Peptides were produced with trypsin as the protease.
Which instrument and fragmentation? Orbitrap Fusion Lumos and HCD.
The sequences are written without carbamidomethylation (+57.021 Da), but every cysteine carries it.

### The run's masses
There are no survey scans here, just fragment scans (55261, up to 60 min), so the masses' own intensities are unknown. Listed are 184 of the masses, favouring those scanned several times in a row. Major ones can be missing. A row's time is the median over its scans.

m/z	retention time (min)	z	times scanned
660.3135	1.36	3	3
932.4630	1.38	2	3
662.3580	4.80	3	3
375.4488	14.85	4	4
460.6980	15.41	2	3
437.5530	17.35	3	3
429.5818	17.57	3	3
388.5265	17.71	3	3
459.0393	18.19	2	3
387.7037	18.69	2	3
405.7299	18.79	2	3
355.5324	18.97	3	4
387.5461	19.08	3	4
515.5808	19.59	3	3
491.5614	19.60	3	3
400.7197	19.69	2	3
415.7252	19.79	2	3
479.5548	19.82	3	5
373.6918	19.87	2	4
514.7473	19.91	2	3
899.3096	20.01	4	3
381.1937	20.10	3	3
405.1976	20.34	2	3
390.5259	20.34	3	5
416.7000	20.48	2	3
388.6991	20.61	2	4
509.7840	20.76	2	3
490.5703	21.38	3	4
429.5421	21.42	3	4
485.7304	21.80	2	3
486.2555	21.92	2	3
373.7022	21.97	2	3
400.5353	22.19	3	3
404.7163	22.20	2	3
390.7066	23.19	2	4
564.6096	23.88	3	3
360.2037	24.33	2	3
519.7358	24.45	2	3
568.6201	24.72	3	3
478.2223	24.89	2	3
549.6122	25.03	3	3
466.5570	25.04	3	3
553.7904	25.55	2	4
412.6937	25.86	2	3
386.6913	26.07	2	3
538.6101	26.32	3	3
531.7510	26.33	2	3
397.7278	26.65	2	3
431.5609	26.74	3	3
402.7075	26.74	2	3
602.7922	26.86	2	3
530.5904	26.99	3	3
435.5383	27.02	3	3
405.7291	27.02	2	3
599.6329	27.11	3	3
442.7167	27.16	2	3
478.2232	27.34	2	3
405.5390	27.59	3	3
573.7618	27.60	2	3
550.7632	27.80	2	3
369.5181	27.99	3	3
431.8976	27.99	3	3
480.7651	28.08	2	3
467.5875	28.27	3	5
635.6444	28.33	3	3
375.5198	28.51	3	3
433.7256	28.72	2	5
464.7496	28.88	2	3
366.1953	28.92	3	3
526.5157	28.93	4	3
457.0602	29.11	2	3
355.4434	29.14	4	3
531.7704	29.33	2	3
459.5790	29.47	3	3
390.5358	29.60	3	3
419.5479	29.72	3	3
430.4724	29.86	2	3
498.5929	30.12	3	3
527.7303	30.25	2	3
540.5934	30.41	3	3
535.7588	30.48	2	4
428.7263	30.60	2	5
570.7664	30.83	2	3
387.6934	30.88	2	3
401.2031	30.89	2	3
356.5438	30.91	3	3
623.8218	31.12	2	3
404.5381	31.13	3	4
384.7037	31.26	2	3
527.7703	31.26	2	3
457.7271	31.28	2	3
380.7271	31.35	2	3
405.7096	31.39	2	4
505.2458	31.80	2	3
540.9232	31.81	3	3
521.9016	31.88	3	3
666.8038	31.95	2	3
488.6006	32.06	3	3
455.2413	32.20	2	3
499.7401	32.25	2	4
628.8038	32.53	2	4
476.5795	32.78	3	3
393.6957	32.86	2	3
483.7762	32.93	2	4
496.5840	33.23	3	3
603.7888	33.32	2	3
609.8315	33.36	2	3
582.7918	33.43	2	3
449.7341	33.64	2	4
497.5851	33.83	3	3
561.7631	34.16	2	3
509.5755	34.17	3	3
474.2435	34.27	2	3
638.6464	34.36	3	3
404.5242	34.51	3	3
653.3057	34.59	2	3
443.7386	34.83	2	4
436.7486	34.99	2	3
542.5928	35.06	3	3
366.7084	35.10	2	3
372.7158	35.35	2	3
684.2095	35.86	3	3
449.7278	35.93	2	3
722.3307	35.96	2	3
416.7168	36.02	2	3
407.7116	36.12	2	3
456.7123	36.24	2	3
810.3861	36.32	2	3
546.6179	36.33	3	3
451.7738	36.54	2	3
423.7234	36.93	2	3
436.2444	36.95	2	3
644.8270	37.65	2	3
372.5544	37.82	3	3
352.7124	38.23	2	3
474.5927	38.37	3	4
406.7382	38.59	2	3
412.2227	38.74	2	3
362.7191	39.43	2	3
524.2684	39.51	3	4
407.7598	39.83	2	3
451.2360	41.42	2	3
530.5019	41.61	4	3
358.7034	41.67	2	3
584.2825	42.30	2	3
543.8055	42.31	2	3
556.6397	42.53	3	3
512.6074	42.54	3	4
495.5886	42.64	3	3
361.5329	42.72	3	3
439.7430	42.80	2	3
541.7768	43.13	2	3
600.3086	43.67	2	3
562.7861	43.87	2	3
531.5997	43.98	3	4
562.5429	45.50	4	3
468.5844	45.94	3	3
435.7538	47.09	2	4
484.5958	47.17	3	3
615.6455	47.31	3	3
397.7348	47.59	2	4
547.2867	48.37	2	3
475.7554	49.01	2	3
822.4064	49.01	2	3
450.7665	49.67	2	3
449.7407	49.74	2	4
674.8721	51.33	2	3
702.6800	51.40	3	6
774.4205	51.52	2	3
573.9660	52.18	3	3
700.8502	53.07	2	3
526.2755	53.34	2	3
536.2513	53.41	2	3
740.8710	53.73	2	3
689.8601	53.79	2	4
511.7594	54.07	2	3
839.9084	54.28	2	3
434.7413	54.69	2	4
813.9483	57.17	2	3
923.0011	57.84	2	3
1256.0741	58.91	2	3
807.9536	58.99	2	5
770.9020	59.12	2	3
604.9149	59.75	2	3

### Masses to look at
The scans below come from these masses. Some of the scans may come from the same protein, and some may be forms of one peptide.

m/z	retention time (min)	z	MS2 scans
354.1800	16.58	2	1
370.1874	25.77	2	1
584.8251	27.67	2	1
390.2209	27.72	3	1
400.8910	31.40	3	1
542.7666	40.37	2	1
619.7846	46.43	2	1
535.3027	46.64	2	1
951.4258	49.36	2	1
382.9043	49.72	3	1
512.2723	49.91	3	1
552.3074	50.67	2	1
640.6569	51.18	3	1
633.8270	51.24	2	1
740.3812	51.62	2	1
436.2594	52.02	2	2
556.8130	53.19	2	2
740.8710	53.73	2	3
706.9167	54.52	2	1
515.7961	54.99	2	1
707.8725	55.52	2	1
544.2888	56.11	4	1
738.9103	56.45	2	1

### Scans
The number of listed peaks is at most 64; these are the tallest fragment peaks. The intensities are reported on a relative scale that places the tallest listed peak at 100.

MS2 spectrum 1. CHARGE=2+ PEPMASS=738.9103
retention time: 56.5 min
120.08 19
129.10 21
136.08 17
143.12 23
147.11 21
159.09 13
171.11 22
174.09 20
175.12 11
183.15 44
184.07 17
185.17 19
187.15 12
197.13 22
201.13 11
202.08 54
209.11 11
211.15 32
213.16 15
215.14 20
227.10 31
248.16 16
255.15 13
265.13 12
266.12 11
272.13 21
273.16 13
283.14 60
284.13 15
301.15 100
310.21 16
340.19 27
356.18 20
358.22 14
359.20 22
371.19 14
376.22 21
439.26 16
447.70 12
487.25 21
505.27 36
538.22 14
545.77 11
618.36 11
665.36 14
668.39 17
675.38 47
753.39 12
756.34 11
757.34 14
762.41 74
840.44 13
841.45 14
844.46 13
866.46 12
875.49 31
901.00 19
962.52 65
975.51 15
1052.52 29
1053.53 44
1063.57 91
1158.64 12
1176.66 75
First choice: NSVLTSLSGLEQTK (prob. 90%)
Fragment ions: 147.11: y1 +K | 248.16: y2 +T | 376.22: y3 +Q | 505.27: y4 +E | 618.36: y5 +L | 675.38: y6 +G | 762.41: y7 +S | 875.49: y8 +L | 962.52: y9 +S | 1063.57: y10 +T | 1176.66: y11 +L | 202.08: b2 +NS | 301.15: b3 +V | 129.10: y1-H2O | 358.22: y3-H2O | 359.20: y3-NH3 | 487.25: y4-H2O | 1158.64: y11-H2O | 184.07: b2-H2O | 283.14: b3-H2O | 284.13: b3-NH3 | 841.45: b9-H2O | 174.09: a2 | 273.16: a3 | 143.12: int GL-CO | 171.11: int GL | 185.17: int VL-CO | 187.15: int LT-CO | 197.13: int LT-H2O | 201.13: int SL | 213.16: int VL | 215.14: int LT | 371.19: int LEQ

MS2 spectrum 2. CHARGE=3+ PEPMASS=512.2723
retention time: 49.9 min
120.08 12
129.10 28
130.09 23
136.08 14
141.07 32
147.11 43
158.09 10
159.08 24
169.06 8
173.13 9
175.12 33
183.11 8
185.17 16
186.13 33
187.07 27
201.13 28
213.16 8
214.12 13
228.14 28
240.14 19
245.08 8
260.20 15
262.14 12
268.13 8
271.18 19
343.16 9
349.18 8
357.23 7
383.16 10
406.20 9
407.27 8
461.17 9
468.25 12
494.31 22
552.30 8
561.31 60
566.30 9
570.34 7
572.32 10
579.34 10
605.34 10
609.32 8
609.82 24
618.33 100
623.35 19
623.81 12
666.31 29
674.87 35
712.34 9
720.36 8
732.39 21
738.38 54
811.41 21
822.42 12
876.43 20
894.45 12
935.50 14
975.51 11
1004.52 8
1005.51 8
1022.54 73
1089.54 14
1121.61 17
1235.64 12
First choice: ADINVSLRPYGSDK (prob. 99%)
Fragment ions: 147.11: y1 +K | 262.14: y2 +D | 349.18: y3 +S | 406.20: y4 +G | 666.31: y6 +PY | 822.42: y7 +R | 935.50: y8 +L | 468.25: y8++ | 1022.54: y9 +S | 1121.61: y10 +V | 561.31: y10++ | 1235.64: y11 +N | 618.33: y11++ | 674.87: y12++ +I | 732.39: y13++ +D | 187.07: b2 +AD | 129.10: y1-H2O | 130.09: y1-NH3 | 1004.52: y9-H2O | 1005.51: y9-NH3 | 552.30: y10-H2O++ | 609.32: y11-H2O++ | 609.82: y11-NH3++ | 169.06: b2-H2O | 159.08: a2 | 173.13: int SL-CO | 183.11: int SL-H2O | 186.13: int NV-CO | 201.13: int SL | 214.12: int NV | 228.14: int IN | 343.16: int DIN | 357.23: int SLR | 136.08: Y immonium

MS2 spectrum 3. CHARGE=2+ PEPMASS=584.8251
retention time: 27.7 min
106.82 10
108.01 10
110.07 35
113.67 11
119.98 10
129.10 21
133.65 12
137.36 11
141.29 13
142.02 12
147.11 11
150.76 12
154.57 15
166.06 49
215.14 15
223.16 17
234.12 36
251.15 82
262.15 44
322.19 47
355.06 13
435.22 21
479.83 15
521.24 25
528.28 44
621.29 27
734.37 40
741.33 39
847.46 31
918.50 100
First choice: IHAIIGESGSGK (prob. 99%)
Fragment ions: 147.11: y1 +K | 435.22: y5 | 621.29: y7 +GE | 734.37: y8 +I | 847.46: y9 +I | 918.50: y10 +A | 528.28: y11++ +H | 251.15: b2 +IH | 322.19: b3 +A | 129.10: y1-H2O | 223.16: a2 | 110.07: H immonium

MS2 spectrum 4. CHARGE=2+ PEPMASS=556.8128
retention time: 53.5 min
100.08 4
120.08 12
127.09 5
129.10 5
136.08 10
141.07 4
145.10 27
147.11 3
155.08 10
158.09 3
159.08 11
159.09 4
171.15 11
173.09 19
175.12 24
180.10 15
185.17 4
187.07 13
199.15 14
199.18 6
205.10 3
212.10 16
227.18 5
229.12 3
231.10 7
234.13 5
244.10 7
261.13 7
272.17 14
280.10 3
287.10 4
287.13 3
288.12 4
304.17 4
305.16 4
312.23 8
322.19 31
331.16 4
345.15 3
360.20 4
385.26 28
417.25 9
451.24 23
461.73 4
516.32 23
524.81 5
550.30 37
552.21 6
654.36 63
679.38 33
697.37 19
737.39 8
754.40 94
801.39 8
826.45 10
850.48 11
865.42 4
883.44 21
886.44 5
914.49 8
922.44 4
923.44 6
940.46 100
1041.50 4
First choice: VVLM(ox)PGDPLR (prob. 98%)
Fragment ions: 175.12: y1 +R | 385.26: y3 +PL | 654.36: y6 +PGD | 801.39: y7 +M(ox) | 914.49: y8 +L | 199.15: b2 +VV | 312.23: b3 +L | 158.09: y1-NH3 | 850.48: y8-CH4SO | 171.15: a2 | 524.81: parent-CH4SO++
Probable second peptide in the scan: ATGEGFVEFR/2 at m/z 556.78, with 173.09: b2 | 322.19: y2 | 451.24: y3 | 550.30: y4 | 697.37: y5 | 754.40: y6 | 883.44: y7 | 940.46: y8

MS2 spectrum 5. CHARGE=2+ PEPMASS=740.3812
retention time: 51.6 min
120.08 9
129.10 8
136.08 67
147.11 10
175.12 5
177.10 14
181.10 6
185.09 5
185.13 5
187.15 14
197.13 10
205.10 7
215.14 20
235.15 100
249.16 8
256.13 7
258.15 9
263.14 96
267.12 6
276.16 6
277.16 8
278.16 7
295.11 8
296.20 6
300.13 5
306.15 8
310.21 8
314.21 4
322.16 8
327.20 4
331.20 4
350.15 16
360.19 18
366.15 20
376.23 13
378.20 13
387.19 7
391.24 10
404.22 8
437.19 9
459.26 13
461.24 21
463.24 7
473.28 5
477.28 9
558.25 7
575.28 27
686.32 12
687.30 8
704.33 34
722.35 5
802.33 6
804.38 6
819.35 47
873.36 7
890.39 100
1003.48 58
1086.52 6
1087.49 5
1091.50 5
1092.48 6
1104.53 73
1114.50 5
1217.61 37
First choice: VYLTLADENGQEK (prob. 90%)
Fragment ions: 147.11: y1 +K | 276.16: y2 +E | 404.22: y3 +Q | 461.24: y4 +G | 575.28: y5 +N | 704.33: y6 +E | 819.35: y7 +D | 890.39: y8 +A | 1003.48: y9 +L | 1104.53: y10 +T | 1217.61: y11 +L | 263.14: b2 +VY | 376.23: b3 +L | 477.28: b4 +T | 129.10: y1-H2O | 258.15: y2-H2O | 387.19: y3-NH3 | 558.25: y5-NH3 | 686.32: y6-H2O | 687.30: y6-NH3 | 802.33: y7-NH3 | 873.36: y8-NH3 | 437.19: y8-NH3++ | 1086.52: y10-H2O | 1087.49: y10-NH3 | 459.26: b4-H2O | 235.15: a2 | 185.13: int LA | 187.15: int LT-CO | 197.13: int LT-H2O | 215.14: int LT | 249.16: int YL-CO | 277.16: int YL | 300.13: int NGQ | 360.19: int YLT-H2O | 378.20: int YLT | 136.08: Y immonium

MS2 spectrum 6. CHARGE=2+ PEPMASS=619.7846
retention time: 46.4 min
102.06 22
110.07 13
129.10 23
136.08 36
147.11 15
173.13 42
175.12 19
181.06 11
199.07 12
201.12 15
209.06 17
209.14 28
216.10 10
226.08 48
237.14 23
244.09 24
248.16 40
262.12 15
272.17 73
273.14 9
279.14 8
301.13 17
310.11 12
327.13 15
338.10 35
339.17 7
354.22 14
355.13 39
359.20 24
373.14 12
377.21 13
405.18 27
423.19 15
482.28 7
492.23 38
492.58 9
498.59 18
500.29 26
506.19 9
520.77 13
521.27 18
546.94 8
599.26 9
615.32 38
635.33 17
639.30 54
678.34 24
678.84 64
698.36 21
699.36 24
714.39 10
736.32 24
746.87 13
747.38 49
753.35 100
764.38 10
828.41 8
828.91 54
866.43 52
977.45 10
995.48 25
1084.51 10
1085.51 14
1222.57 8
First choice: ENELNFDETK (prob. 99%)
Fragment ions: 147.11: y1 +K | 248.16: y2 +T | 377.21: y3 +E | 492.23: y4 +D | 639.30: y5 +F | 753.35: y6 +N | 866.43: y7 +L | 995.48: y8 +E | 244.09: b2 +EN | 373.14: b3 +E | 129.10: y1-H2O | 359.20: y3-H2O | 736.32: y6-NH3 | 226.08: b2-H2O | 355.13: b3-H2O | 102.06: a1 | 216.10: a2

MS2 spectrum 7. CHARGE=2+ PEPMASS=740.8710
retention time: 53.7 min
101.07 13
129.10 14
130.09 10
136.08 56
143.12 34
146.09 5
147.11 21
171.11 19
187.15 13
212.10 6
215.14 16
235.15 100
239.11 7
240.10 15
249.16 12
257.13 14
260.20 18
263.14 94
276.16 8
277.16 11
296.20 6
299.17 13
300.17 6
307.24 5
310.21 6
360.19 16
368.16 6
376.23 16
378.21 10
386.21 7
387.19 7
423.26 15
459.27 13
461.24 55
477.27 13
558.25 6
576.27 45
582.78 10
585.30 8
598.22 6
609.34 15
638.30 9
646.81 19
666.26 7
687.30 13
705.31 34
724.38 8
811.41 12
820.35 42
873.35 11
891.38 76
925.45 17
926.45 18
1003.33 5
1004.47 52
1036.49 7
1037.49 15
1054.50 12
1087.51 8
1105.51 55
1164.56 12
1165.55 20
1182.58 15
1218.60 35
Compared with scan 5, the neutral mass is about 0.98 Da heavier. The peaks in common include scan 5's b2, b3, b4, y1, y2 and y4. Shifted by that mass: that scan's y5 to 576.27, y6 to 705.31, y7 to 820.35, y8 to 891.38, y9 to 1004.47.
First choice: VYLTLADEN(deam)GQEK (prob. 99%)
Fragment ions: 147.11: y1 +K | 276.16: y2 +E | 461.24: y4 +GQ | 576.27: y5 +N(deam) | 705.31: y6 +E | 820.35: y7 +D | 891.38: y8 +A | 1004.47: y9 +L | 1105.51: y10 +T | 1218.60: y11 +L | 263.14: b2 +VY | 376.23: b3 +L | 477.27: b4 +T | 129.10: y1-H2O | 130.09: y1-NH3 | 386.21: y3-H2O | 387.19: y3-NH3 | 558.25: y5-H2O | 687.30: y6-H2O | 1087.51: y10-H2O | 459.27: b4-H2O | 235.15: a2 | 187.15: int LT-CO | 215.14: int LT | 249.16: int YL-CO | 277.16: int YL | 360.19: int YLT-H2O | 378.21: int YLT | 101.07: Q immonium | 136.08: Y immonium

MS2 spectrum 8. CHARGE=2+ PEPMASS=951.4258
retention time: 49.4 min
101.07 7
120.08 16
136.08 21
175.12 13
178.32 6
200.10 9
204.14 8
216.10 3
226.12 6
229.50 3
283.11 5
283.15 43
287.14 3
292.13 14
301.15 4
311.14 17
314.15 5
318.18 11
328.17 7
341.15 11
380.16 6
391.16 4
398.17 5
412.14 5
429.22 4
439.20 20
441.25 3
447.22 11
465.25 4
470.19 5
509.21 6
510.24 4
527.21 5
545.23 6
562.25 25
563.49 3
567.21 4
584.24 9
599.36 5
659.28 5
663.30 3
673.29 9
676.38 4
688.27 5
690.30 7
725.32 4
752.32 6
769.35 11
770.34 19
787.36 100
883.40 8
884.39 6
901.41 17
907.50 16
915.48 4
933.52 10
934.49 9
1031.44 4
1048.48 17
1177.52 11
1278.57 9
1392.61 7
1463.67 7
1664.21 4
First choice: FYQANTEFNPQDENGK (prob. 99%)
Fragment ions: 204.14: y2 +GK | 318.18: y3 +N | 447.22: y4 +E | 562.25: y5 +D | 787.36: y7 +PQ | 901.41: y8 +N | 1048.48: y9 +F | 1177.52: y10 +E | 1278.57: y11 +T | 1392.61: y12 +N | 1463.67: y13 +A | 311.14: b2 +FY | 439.20: b3 +Q | 510.24: b4 +A | 725.32: b6 +NT | 301.15: y3-NH3 | 429.22: y4-H2O | 545.23: y5-NH3 | 673.29: y6-NH3 | 769.35: y7-H2O | 770.34: y7-NH3 | 883.40: y8-H2O | 884.39: y8-NH3 | 283.15: a2 | 200.10: int QA | 216.10: int NT | 226.12: int PQ | 287.14: int ANT | 292.13: int YQ | 314.15: int QAN | 341.15: int PQD | 391.16: int EFN | 470.19: int PQDE | 584.24: int PQDEN | 101.07: Q immonium | 120.08: F immonium | 136.08: Y immonium

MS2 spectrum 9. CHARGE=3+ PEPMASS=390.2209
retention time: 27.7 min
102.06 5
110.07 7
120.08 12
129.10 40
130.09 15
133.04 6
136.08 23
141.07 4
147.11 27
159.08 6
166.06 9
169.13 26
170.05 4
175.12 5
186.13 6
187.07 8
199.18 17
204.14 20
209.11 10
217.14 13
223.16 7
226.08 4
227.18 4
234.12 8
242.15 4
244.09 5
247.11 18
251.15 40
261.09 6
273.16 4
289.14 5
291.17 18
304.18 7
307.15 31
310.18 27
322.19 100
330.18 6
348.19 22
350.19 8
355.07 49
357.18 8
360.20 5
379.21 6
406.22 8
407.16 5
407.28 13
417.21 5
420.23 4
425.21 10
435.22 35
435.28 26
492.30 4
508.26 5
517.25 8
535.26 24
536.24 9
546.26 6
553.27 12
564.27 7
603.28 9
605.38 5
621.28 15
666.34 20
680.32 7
Same neutral mass as scan 3, at another charge and at about the same time. Shared peaks include scan 3's b2, b3, y1, y5 and y7.
First choice: IHAIIGESGSGK (prob. 90%)
Fragment ions: 147.11: y1 +K | 204.14: y2 +G | 291.17: y3 +S | 348.19: y4 +G | 435.22: y5 +S | 564.27: y6 +E | 621.28: y7 +G | 251.15: b2 +IH | 322.19: b3 +A | 435.28: b4 +I | 605.38: b6 +IG | 129.10: y1-H2O | 130.09: y1-NH3 | 186.13: y2-H2O | 273.16: y3-H2O | 330.18: y4-H2O | 417.21: y5-H2O | 209.11: y5-H2O++ | 546.26: y6-H2O | 603.28: y7-H2O | 304.18: b3-H2O | 223.16: a2 | 407.28: a4 | 159.08: int GE-CO | 187.07: int GE | 199.18: int II-CO | 227.18: int II | 102.06: E immonium | 110.07: H immonium

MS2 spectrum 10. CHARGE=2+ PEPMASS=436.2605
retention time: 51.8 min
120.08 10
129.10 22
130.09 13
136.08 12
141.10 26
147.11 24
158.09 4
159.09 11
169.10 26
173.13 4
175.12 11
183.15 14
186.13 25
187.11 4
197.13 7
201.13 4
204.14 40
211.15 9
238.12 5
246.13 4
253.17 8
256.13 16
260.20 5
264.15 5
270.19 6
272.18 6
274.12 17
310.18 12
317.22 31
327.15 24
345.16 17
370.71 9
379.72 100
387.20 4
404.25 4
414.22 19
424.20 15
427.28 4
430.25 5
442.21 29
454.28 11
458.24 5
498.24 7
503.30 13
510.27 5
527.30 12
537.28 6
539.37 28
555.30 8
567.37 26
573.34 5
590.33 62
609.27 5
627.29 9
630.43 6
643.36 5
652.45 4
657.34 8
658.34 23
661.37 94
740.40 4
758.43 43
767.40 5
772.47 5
First choice: LPASWIGK (prob. 99%)
Fragment ions: 147.11: y1 +K | 204.14: y2 +G | 317.22: y3 +I | 503.30: y4 +W | 590.33: y5 +S | 661.37: y6 +A | 758.43: y7 +P | 379.72: y7++ | 211.15: b2 +LP | 555.30: b5 +ASW | 129.10: y1-H2O | 130.09: y1-NH3 | 186.13: y2-H2O | 187.11: y2-NH3 | 643.36: y6-H2O | 370.71: y7-H2O++ | 183.15: a2 | 527.30: a5 | 141.10: int PA-CO | 169.10: int PA | 238.12: int PAS-H2O | 246.13: int SW-CO | 256.13: int PAS | 274.12: int SW | 327.15: int ASW-H2O | 345.16: int ASW | 387.20: int SWI | 442.21: int PASW | 458.24: int ASWI | 159.09: W immonium

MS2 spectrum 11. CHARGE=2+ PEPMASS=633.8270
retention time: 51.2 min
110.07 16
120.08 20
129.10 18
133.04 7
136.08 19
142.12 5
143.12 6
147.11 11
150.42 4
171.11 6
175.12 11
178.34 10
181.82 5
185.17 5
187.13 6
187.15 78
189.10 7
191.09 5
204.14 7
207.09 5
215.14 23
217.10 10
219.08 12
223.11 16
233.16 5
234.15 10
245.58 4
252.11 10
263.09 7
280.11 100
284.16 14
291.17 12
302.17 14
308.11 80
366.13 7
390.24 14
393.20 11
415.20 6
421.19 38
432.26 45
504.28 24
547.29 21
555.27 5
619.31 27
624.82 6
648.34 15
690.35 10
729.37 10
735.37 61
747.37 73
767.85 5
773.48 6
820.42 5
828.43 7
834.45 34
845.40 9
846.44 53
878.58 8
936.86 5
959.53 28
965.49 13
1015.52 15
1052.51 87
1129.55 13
First choice: TISMVSTN(deam)GLSR (prob. 99%)
Fragment ions: 175.12: y1 +R | 432.26: y4 +GLS | 547.29: y5 +N(deam) | 648.34: y6 +T | 735.37: y7 +S | 834.45: y8 +V | 965.49: y9 +M | 1052.51: y10 +S | 215.14: b2 +TI | 302.17: b3 +S | 619.31: b6 +MVS | 284.16: b3-H2O | 415.20: b4-H2O | 187.15: a2 | 624.82: parent-H2O++

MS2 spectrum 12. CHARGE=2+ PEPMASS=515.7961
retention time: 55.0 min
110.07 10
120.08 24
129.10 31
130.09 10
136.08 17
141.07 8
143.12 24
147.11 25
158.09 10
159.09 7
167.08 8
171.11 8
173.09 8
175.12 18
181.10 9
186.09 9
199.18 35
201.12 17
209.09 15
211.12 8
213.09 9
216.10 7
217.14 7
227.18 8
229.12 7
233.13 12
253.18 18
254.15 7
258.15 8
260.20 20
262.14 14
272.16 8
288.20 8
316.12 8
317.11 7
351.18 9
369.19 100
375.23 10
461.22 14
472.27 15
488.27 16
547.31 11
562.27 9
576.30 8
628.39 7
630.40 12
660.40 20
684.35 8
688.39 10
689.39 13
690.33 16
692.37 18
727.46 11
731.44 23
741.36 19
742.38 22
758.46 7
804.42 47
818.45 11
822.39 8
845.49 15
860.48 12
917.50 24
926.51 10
First choice: ILDINSDLK (prob. 99%)
Fragment ions: 147.11: y1 +K | 260.20: y2 +L | 375.23: y3 +D | 576.30: y5 +NS | 689.39: y6 +I | 804.42: y7 +D | 917.50: y8 +L | 227.18: b2 +IL | 129.10: y1-H2O | 130.09: y1-NH3 | 199.18: a2 | 317.11: int NSD

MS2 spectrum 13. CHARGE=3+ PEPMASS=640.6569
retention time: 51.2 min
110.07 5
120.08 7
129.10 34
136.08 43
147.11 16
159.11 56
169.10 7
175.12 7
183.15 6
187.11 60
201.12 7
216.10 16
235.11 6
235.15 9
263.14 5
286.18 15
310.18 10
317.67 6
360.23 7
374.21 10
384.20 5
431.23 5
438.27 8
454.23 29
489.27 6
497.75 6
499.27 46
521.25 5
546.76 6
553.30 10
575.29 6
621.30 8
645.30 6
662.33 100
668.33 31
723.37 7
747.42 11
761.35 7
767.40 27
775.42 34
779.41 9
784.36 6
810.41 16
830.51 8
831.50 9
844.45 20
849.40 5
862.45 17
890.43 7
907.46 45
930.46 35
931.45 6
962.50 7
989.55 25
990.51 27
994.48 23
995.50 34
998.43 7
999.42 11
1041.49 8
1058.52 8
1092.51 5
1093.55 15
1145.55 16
First choice: QRVDYISQYVDDKYK (prob. 99%)
Fragment ions: 147.11: y1 +K | 310.18: y2 +Y | 438.27: y3 +K | 553.30: y4 +D | 668.33: y5 +D | 767.40: y6 +V | 384.20: y6++ | 930.46: y7 +Y | 1058.52: y8 +Q | 1145.55: y9 +S | 499.27: b4 | 662.33: b5 +Y | 775.42: b6 +I | 862.45: b7 +S | 990.51: b8 +Q | 129.10: y1-H2O | 1041.49: y8-NH3 | 521.25: y8-NH3++ | 747.42: a6 | 201.12: int IS | 216.10: int SQ | 235.15: int YV-CO | 263.14: int YV | 136.08: Y immonium

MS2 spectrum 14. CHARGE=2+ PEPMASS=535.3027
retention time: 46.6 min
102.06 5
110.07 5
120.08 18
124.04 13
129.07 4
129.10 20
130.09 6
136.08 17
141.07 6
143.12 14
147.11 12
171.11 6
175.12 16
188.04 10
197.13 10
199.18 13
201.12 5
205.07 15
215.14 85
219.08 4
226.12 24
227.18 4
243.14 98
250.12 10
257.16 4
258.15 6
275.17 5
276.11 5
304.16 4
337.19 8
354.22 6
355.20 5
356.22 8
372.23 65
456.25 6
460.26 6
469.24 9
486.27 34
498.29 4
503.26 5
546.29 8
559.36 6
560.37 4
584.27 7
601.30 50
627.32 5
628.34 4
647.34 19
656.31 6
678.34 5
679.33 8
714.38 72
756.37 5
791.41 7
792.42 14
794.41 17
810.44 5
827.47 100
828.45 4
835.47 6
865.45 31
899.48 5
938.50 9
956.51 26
First choice: LQ(deam)IIDNPQK (prob. 99%)
Fragment ions: 147.11: y1 +K | 275.17: y2 +Q | 372.23: y3 +P | 486.27: y4 +N | 601.30: y5 +D | 714.38: y6 +I | 827.47: y7 +I | 956.51: y8 +Q(deam) | 243.14: b2 +LQ(deam) | 356.22: b3 +I | 129.10: y1-H2O | 130.09: y1-NH3 | 257.16: y2-H2O | 258.15: y2-NH3 | 354.22: y3-H2O | 355.20: y3-NH3 | 469.24: y4-NH3 | 584.27: y5-NH3 | 810.44: y7-NH3 | 938.50: y8-H2O | 215.14: a2 | 199.18: int II-CO | 226.12: int PQ | 227.18: int II | 456.25: int IIDN

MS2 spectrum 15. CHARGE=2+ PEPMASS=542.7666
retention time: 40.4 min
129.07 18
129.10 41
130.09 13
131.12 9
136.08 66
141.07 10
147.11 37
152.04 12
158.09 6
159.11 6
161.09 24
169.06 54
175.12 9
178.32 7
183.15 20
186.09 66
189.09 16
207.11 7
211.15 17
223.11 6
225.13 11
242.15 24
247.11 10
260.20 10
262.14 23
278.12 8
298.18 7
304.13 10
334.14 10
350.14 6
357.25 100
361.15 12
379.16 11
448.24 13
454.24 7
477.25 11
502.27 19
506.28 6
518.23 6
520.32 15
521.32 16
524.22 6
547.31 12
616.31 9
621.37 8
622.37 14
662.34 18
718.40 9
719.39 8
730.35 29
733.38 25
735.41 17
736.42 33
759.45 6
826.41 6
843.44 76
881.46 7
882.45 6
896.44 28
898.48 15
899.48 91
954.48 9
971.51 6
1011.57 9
First choice: TSYADVSVKD (prob. 95%)
Fragment ions: 262.14: y2 +KD | 448.24: y4 +SV | 547.31: y5 +V | 662.34: y6 +D | 733.38: y7 +A | 896.44: y8 +Y | 189.09: b2 +TS | 334.14: b3-H2O | 161.09: a2 | 136.08: Y immonium

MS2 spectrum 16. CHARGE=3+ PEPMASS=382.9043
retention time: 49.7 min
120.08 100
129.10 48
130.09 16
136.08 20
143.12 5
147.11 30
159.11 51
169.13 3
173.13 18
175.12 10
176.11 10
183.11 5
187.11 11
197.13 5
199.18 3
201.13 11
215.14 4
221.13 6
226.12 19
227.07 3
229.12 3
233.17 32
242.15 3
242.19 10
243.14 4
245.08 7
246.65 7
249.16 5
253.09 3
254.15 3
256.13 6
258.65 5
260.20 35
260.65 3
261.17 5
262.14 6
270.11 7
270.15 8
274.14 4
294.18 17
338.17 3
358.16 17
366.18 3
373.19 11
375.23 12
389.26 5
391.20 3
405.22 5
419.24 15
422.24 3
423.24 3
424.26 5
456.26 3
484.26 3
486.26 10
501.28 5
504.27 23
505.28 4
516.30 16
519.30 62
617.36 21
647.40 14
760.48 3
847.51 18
First choice: ISVSLKPQFK (prob. 99%)
Fragment ions: 147.11: y1 +K | 294.18: y2 +F | 422.24: y3 +Q | 519.30: y4 +P | 647.40: y5 +K | 760.48: y6 +L | 847.51: y7 +S | 424.26: y7++ | 201.13: b2 +IS | 129.10: y1-H2O | 130.09: y1-NH3 | 405.22: y3-NH3 | 501.28: y4-H2O | 183.11: b2-H2O | 173.13: a2 | 256.13: int SVS-H2O | 274.14: int SVS | 373.19: int PQF | 120.08: F immonium

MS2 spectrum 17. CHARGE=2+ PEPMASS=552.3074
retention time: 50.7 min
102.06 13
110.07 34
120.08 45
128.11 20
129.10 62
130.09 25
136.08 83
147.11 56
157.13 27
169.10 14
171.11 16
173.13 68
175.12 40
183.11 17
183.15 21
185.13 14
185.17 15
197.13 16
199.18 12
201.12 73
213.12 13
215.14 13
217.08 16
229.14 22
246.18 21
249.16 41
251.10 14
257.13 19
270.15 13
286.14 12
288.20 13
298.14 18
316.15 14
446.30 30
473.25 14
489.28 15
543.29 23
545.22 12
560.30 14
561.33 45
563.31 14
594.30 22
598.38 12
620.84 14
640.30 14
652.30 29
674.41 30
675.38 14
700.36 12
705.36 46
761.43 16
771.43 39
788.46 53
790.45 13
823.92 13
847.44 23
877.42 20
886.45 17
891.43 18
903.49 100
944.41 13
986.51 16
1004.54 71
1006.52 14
First choice: VTDNIDSIVK (prob. 99%)
Fragment ions: 147.11: y1 +K | 246.18: y2 +V | 446.30: y4 +SI | 561.33: y5 +D | 674.41: y6 +I | 788.46: y7 +N | 903.49: y8 +D | 1004.54: y9 +T | 201.12: b2 +VT | 316.15: b3 +D | 129.10: y1-H2O | 130.09: y1-NH3 | 771.43: y7-NH3 | 886.45: y8-NH3 | 986.51: y9-H2O | 183.11: b2-H2O | 298.14: b3-H2O | 640.30: b6-H2O | 173.13: a2 | 217.08: int TD

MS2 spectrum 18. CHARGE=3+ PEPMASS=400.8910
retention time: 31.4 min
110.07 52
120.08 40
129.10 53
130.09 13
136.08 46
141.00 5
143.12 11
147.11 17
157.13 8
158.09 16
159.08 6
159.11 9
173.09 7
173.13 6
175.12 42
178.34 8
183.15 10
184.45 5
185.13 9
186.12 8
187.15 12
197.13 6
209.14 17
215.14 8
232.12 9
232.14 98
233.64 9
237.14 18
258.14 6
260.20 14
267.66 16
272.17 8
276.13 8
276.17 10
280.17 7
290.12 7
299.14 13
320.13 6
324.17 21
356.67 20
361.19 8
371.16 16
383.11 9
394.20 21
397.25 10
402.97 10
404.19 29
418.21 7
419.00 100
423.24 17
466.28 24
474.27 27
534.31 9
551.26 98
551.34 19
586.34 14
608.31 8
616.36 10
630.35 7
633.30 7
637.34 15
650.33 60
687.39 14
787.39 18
First choice: KVSVHVFGDGR (prob. 99%)
Fragment ions: 175.12: y1 +R | 232.14: y2 +G | 404.19: y4 +GD | 551.26: y5 +F | 276.13: y5++ | 650.33: y6 +V | 787.39: y7 +H | 394.20: y7++ | 551.34: b5 | 276.17: b5++ | 158.09: y1-NH3 | 633.30: y6-NH3 | 397.25: b4-NH3 | 534.31: b5-NH3 | 267.66: b5-NH3++ | 209.14: int VH-CO | 237.14: int VH | 324.17: int SVH | 423.24: int VSVH | 110.07: H immonium | 120.08: F immonium

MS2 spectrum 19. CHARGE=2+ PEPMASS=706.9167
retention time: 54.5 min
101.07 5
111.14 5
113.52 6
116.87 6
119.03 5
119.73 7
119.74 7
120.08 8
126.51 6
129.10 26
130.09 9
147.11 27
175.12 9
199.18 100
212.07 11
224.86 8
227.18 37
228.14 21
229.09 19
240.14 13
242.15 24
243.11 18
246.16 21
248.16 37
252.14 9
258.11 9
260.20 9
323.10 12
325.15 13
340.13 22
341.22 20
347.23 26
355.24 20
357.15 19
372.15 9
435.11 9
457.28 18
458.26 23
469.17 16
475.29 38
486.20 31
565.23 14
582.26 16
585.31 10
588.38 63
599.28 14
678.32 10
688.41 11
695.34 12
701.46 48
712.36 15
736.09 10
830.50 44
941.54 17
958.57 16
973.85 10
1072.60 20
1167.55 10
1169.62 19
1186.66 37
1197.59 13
First choice: LINNQEIIQVTK (prob. 99%)
Fragment ions: 147.11: y1 +K | 248.16: y2 +T | 347.23: y3 +V | 475.29: y4 +Q | 588.38: y5 +I | 701.46: y6 +I | 830.50: y7 +E | 958.57: y8 +Q | 1072.60: y9 +N | 1186.66: y10 +N | 227.18: b2 +LI | 341.22: b3 +N | 712.36: b6 +NQE | 129.10: y1-H2O | 130.09: y1-NH3 | 457.28: y4-H2O | 458.26: y4-NH3 | 941.54: y8-NH3 | 1169.62: y10-NH3 | 585.31: y10-NH3++ | 695.34: b6-NH3 | 199.18: a2 | 228.14: int IN | 229.09: int NN | 242.15: int IQ | 243.11: int NQ | 258.11: int QE | 355.24: int IIQ | 357.15: int NNQ | 372.15: int NQE | 486.20: int NNQE | 101.07: Q immonium

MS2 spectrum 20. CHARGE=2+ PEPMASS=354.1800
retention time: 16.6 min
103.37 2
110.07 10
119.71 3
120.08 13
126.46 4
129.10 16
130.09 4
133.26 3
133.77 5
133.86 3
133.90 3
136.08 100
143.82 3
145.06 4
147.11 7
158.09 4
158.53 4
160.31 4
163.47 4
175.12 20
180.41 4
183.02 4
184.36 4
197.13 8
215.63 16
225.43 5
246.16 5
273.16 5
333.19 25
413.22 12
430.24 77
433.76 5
First choice: GGYPSAR (prob. 90%)
Fragment ions: 175.12: y1 +R | 246.16: y2 +A | 333.19: y3 +S | 430.24: y4 +P | 215.63: y4++ | 158.09: y1-NH3 | 413.22: y4-NH3 | 136.08: Y immonium

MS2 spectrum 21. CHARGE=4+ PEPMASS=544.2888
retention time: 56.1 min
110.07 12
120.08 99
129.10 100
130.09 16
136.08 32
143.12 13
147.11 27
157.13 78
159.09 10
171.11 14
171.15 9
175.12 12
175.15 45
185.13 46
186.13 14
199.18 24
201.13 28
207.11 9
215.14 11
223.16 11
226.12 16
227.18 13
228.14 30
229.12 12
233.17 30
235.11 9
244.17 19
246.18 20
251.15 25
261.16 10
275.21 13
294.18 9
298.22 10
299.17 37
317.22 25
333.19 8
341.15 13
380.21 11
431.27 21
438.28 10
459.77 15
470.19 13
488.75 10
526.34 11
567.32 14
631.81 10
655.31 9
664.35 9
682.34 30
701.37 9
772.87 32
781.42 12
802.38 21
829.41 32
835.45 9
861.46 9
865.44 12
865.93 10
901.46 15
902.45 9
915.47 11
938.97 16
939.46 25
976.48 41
First choice: ALIFGKPQDEVFFDEYKK (prob. 99%)
Fragment ions: 147.11: y1 +K | 275.21: y2 +K | 438.28: y3 +Y | 567.32: y4 +E | 682.34: y5 +D | 829.41: y6 +F | 976.48: y7 +F | 488.75: y7++ | 772.87: y12++ | 865.44: y14++ +GK | 938.97: y15++ +F | 185.13: b2 +AL | 298.22: b3 +I | 129.10: y1-H2O | 130.09: y1-NH3 | 664.35: b12-H2O++ | 157.13: a2 | 333.19: int FGK | 341.15: int PQD | 431.27: int LIFG | 470.19: int PQDE | 120.08: F immonium | 136.08: Y immonium

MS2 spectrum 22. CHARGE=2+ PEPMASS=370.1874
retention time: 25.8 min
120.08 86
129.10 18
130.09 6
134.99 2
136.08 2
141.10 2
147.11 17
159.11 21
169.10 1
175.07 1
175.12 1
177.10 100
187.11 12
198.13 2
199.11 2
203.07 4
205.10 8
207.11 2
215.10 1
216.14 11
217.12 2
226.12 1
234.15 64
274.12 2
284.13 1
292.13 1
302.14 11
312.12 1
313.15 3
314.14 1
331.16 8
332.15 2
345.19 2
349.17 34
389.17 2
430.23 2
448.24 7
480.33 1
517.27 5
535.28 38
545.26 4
First choice: GFSVDSK (prob. 99%)
Fragment ions: 147.11: y1 +K | 234.15: y2 +S | 349.17: y3 +D | 448.24: y4 +V | 535.28: y5 +S | 205.10: b2 +GF | 292.13: b3 +S | 129.10: y1-H2O | 130.09: y1-NH3 | 216.14: y2-H2O | 217.12: y2-NH3 | 331.16: y3-H2O | 332.15: y3-NH3 | 430.23: y4-H2O | 517.27: y5-H2O | 274.12: b3-H2O | 177.10: a2 | 159.11: int SV-CO | 169.10: int SV-H2O | 175.07: int DS-CO | 187.11: int SV | 203.07: int DS | 215.10: int VD | 284.13: int SVD-H2O | 302.14: int SVD | 389.17: int SVDS | 120.08: F immonium

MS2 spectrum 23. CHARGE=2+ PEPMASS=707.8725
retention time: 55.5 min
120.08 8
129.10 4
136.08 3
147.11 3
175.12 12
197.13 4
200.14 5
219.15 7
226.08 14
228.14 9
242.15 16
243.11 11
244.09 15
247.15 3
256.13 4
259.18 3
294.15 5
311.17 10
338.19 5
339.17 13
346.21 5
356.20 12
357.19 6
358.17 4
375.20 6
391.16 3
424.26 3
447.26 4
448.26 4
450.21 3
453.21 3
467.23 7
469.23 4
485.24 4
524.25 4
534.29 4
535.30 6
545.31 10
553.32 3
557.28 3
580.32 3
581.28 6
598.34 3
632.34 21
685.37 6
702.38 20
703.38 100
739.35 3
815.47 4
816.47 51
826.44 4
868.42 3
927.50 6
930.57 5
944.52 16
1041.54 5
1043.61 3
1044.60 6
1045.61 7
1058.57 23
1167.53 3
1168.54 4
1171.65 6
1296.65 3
First choice: ENLNQIASGIAER (prob. 99%)
Fragment ions: 175.12: y1 +R | 375.20: y3 +AE | 545.31: y5 +GI | 632.34: y6 +S | 703.38: y7 +A | 816.47: y8 +I | 944.52: y9 +Q | 1058.57: y10 +N | 1171.65: y11 +L | 244.09: b2 +EN | 357.19: y3-H2O | 358.17: y3-NH3 | 685.37: y7-H2O | 927.50: y9-NH3 | 1041.54: y10-NH3 | 226.08: b2-H2O | 339.17: b3-H2O | 453.21: b4-H2O | 581.28: b5-H2O | 200.14: int NL-CO | 228.14: int NL | 243.11: int NQ | 356.20: int LNQ
Probable second peptide in the scan: GALQNIIPASTGAAK/2 at m/z 706.41, with 147.11: y1 | 242.15: b3 | 346.21: y4 | 447.26: y5 | 534.29: y6 | 702.38: y8 | 815.47: y9

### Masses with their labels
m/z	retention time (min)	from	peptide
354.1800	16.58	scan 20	GGYPSAR
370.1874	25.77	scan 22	GFSVDSK
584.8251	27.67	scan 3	IHAIIGESGSGK
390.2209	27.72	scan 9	IHAIIGESGSGK
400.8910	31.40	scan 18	KVSVHVFGDGR
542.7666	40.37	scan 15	TSYADVSVKD
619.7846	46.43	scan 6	ENELNFDETK
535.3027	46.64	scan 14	LQ(deam)IIDNPQK
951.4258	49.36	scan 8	FYQANTEFNPQDENGK
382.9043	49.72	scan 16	ISVSLKPQFK
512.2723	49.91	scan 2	ADINVSLRPYGSDK
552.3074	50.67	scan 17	VTDNIDSIVK
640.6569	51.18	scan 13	QRVDYISQYVDDKYK
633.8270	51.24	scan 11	TISMVSTN(deam)GLSR
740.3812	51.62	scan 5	VYLTLADENGQEK
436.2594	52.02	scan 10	LPASWIGK
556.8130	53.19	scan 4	VVLM(ox)PGDPLR
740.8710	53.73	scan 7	VYLTLADEN(deam)GQEK
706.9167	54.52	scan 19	LINNQEIIQVTK
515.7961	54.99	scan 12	ILDINSDLK
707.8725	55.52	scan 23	ENLNQIASGIAER
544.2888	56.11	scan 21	ALIFGKPQDEVFFDEYKK
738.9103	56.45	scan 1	NSVLTSLSGLEQTK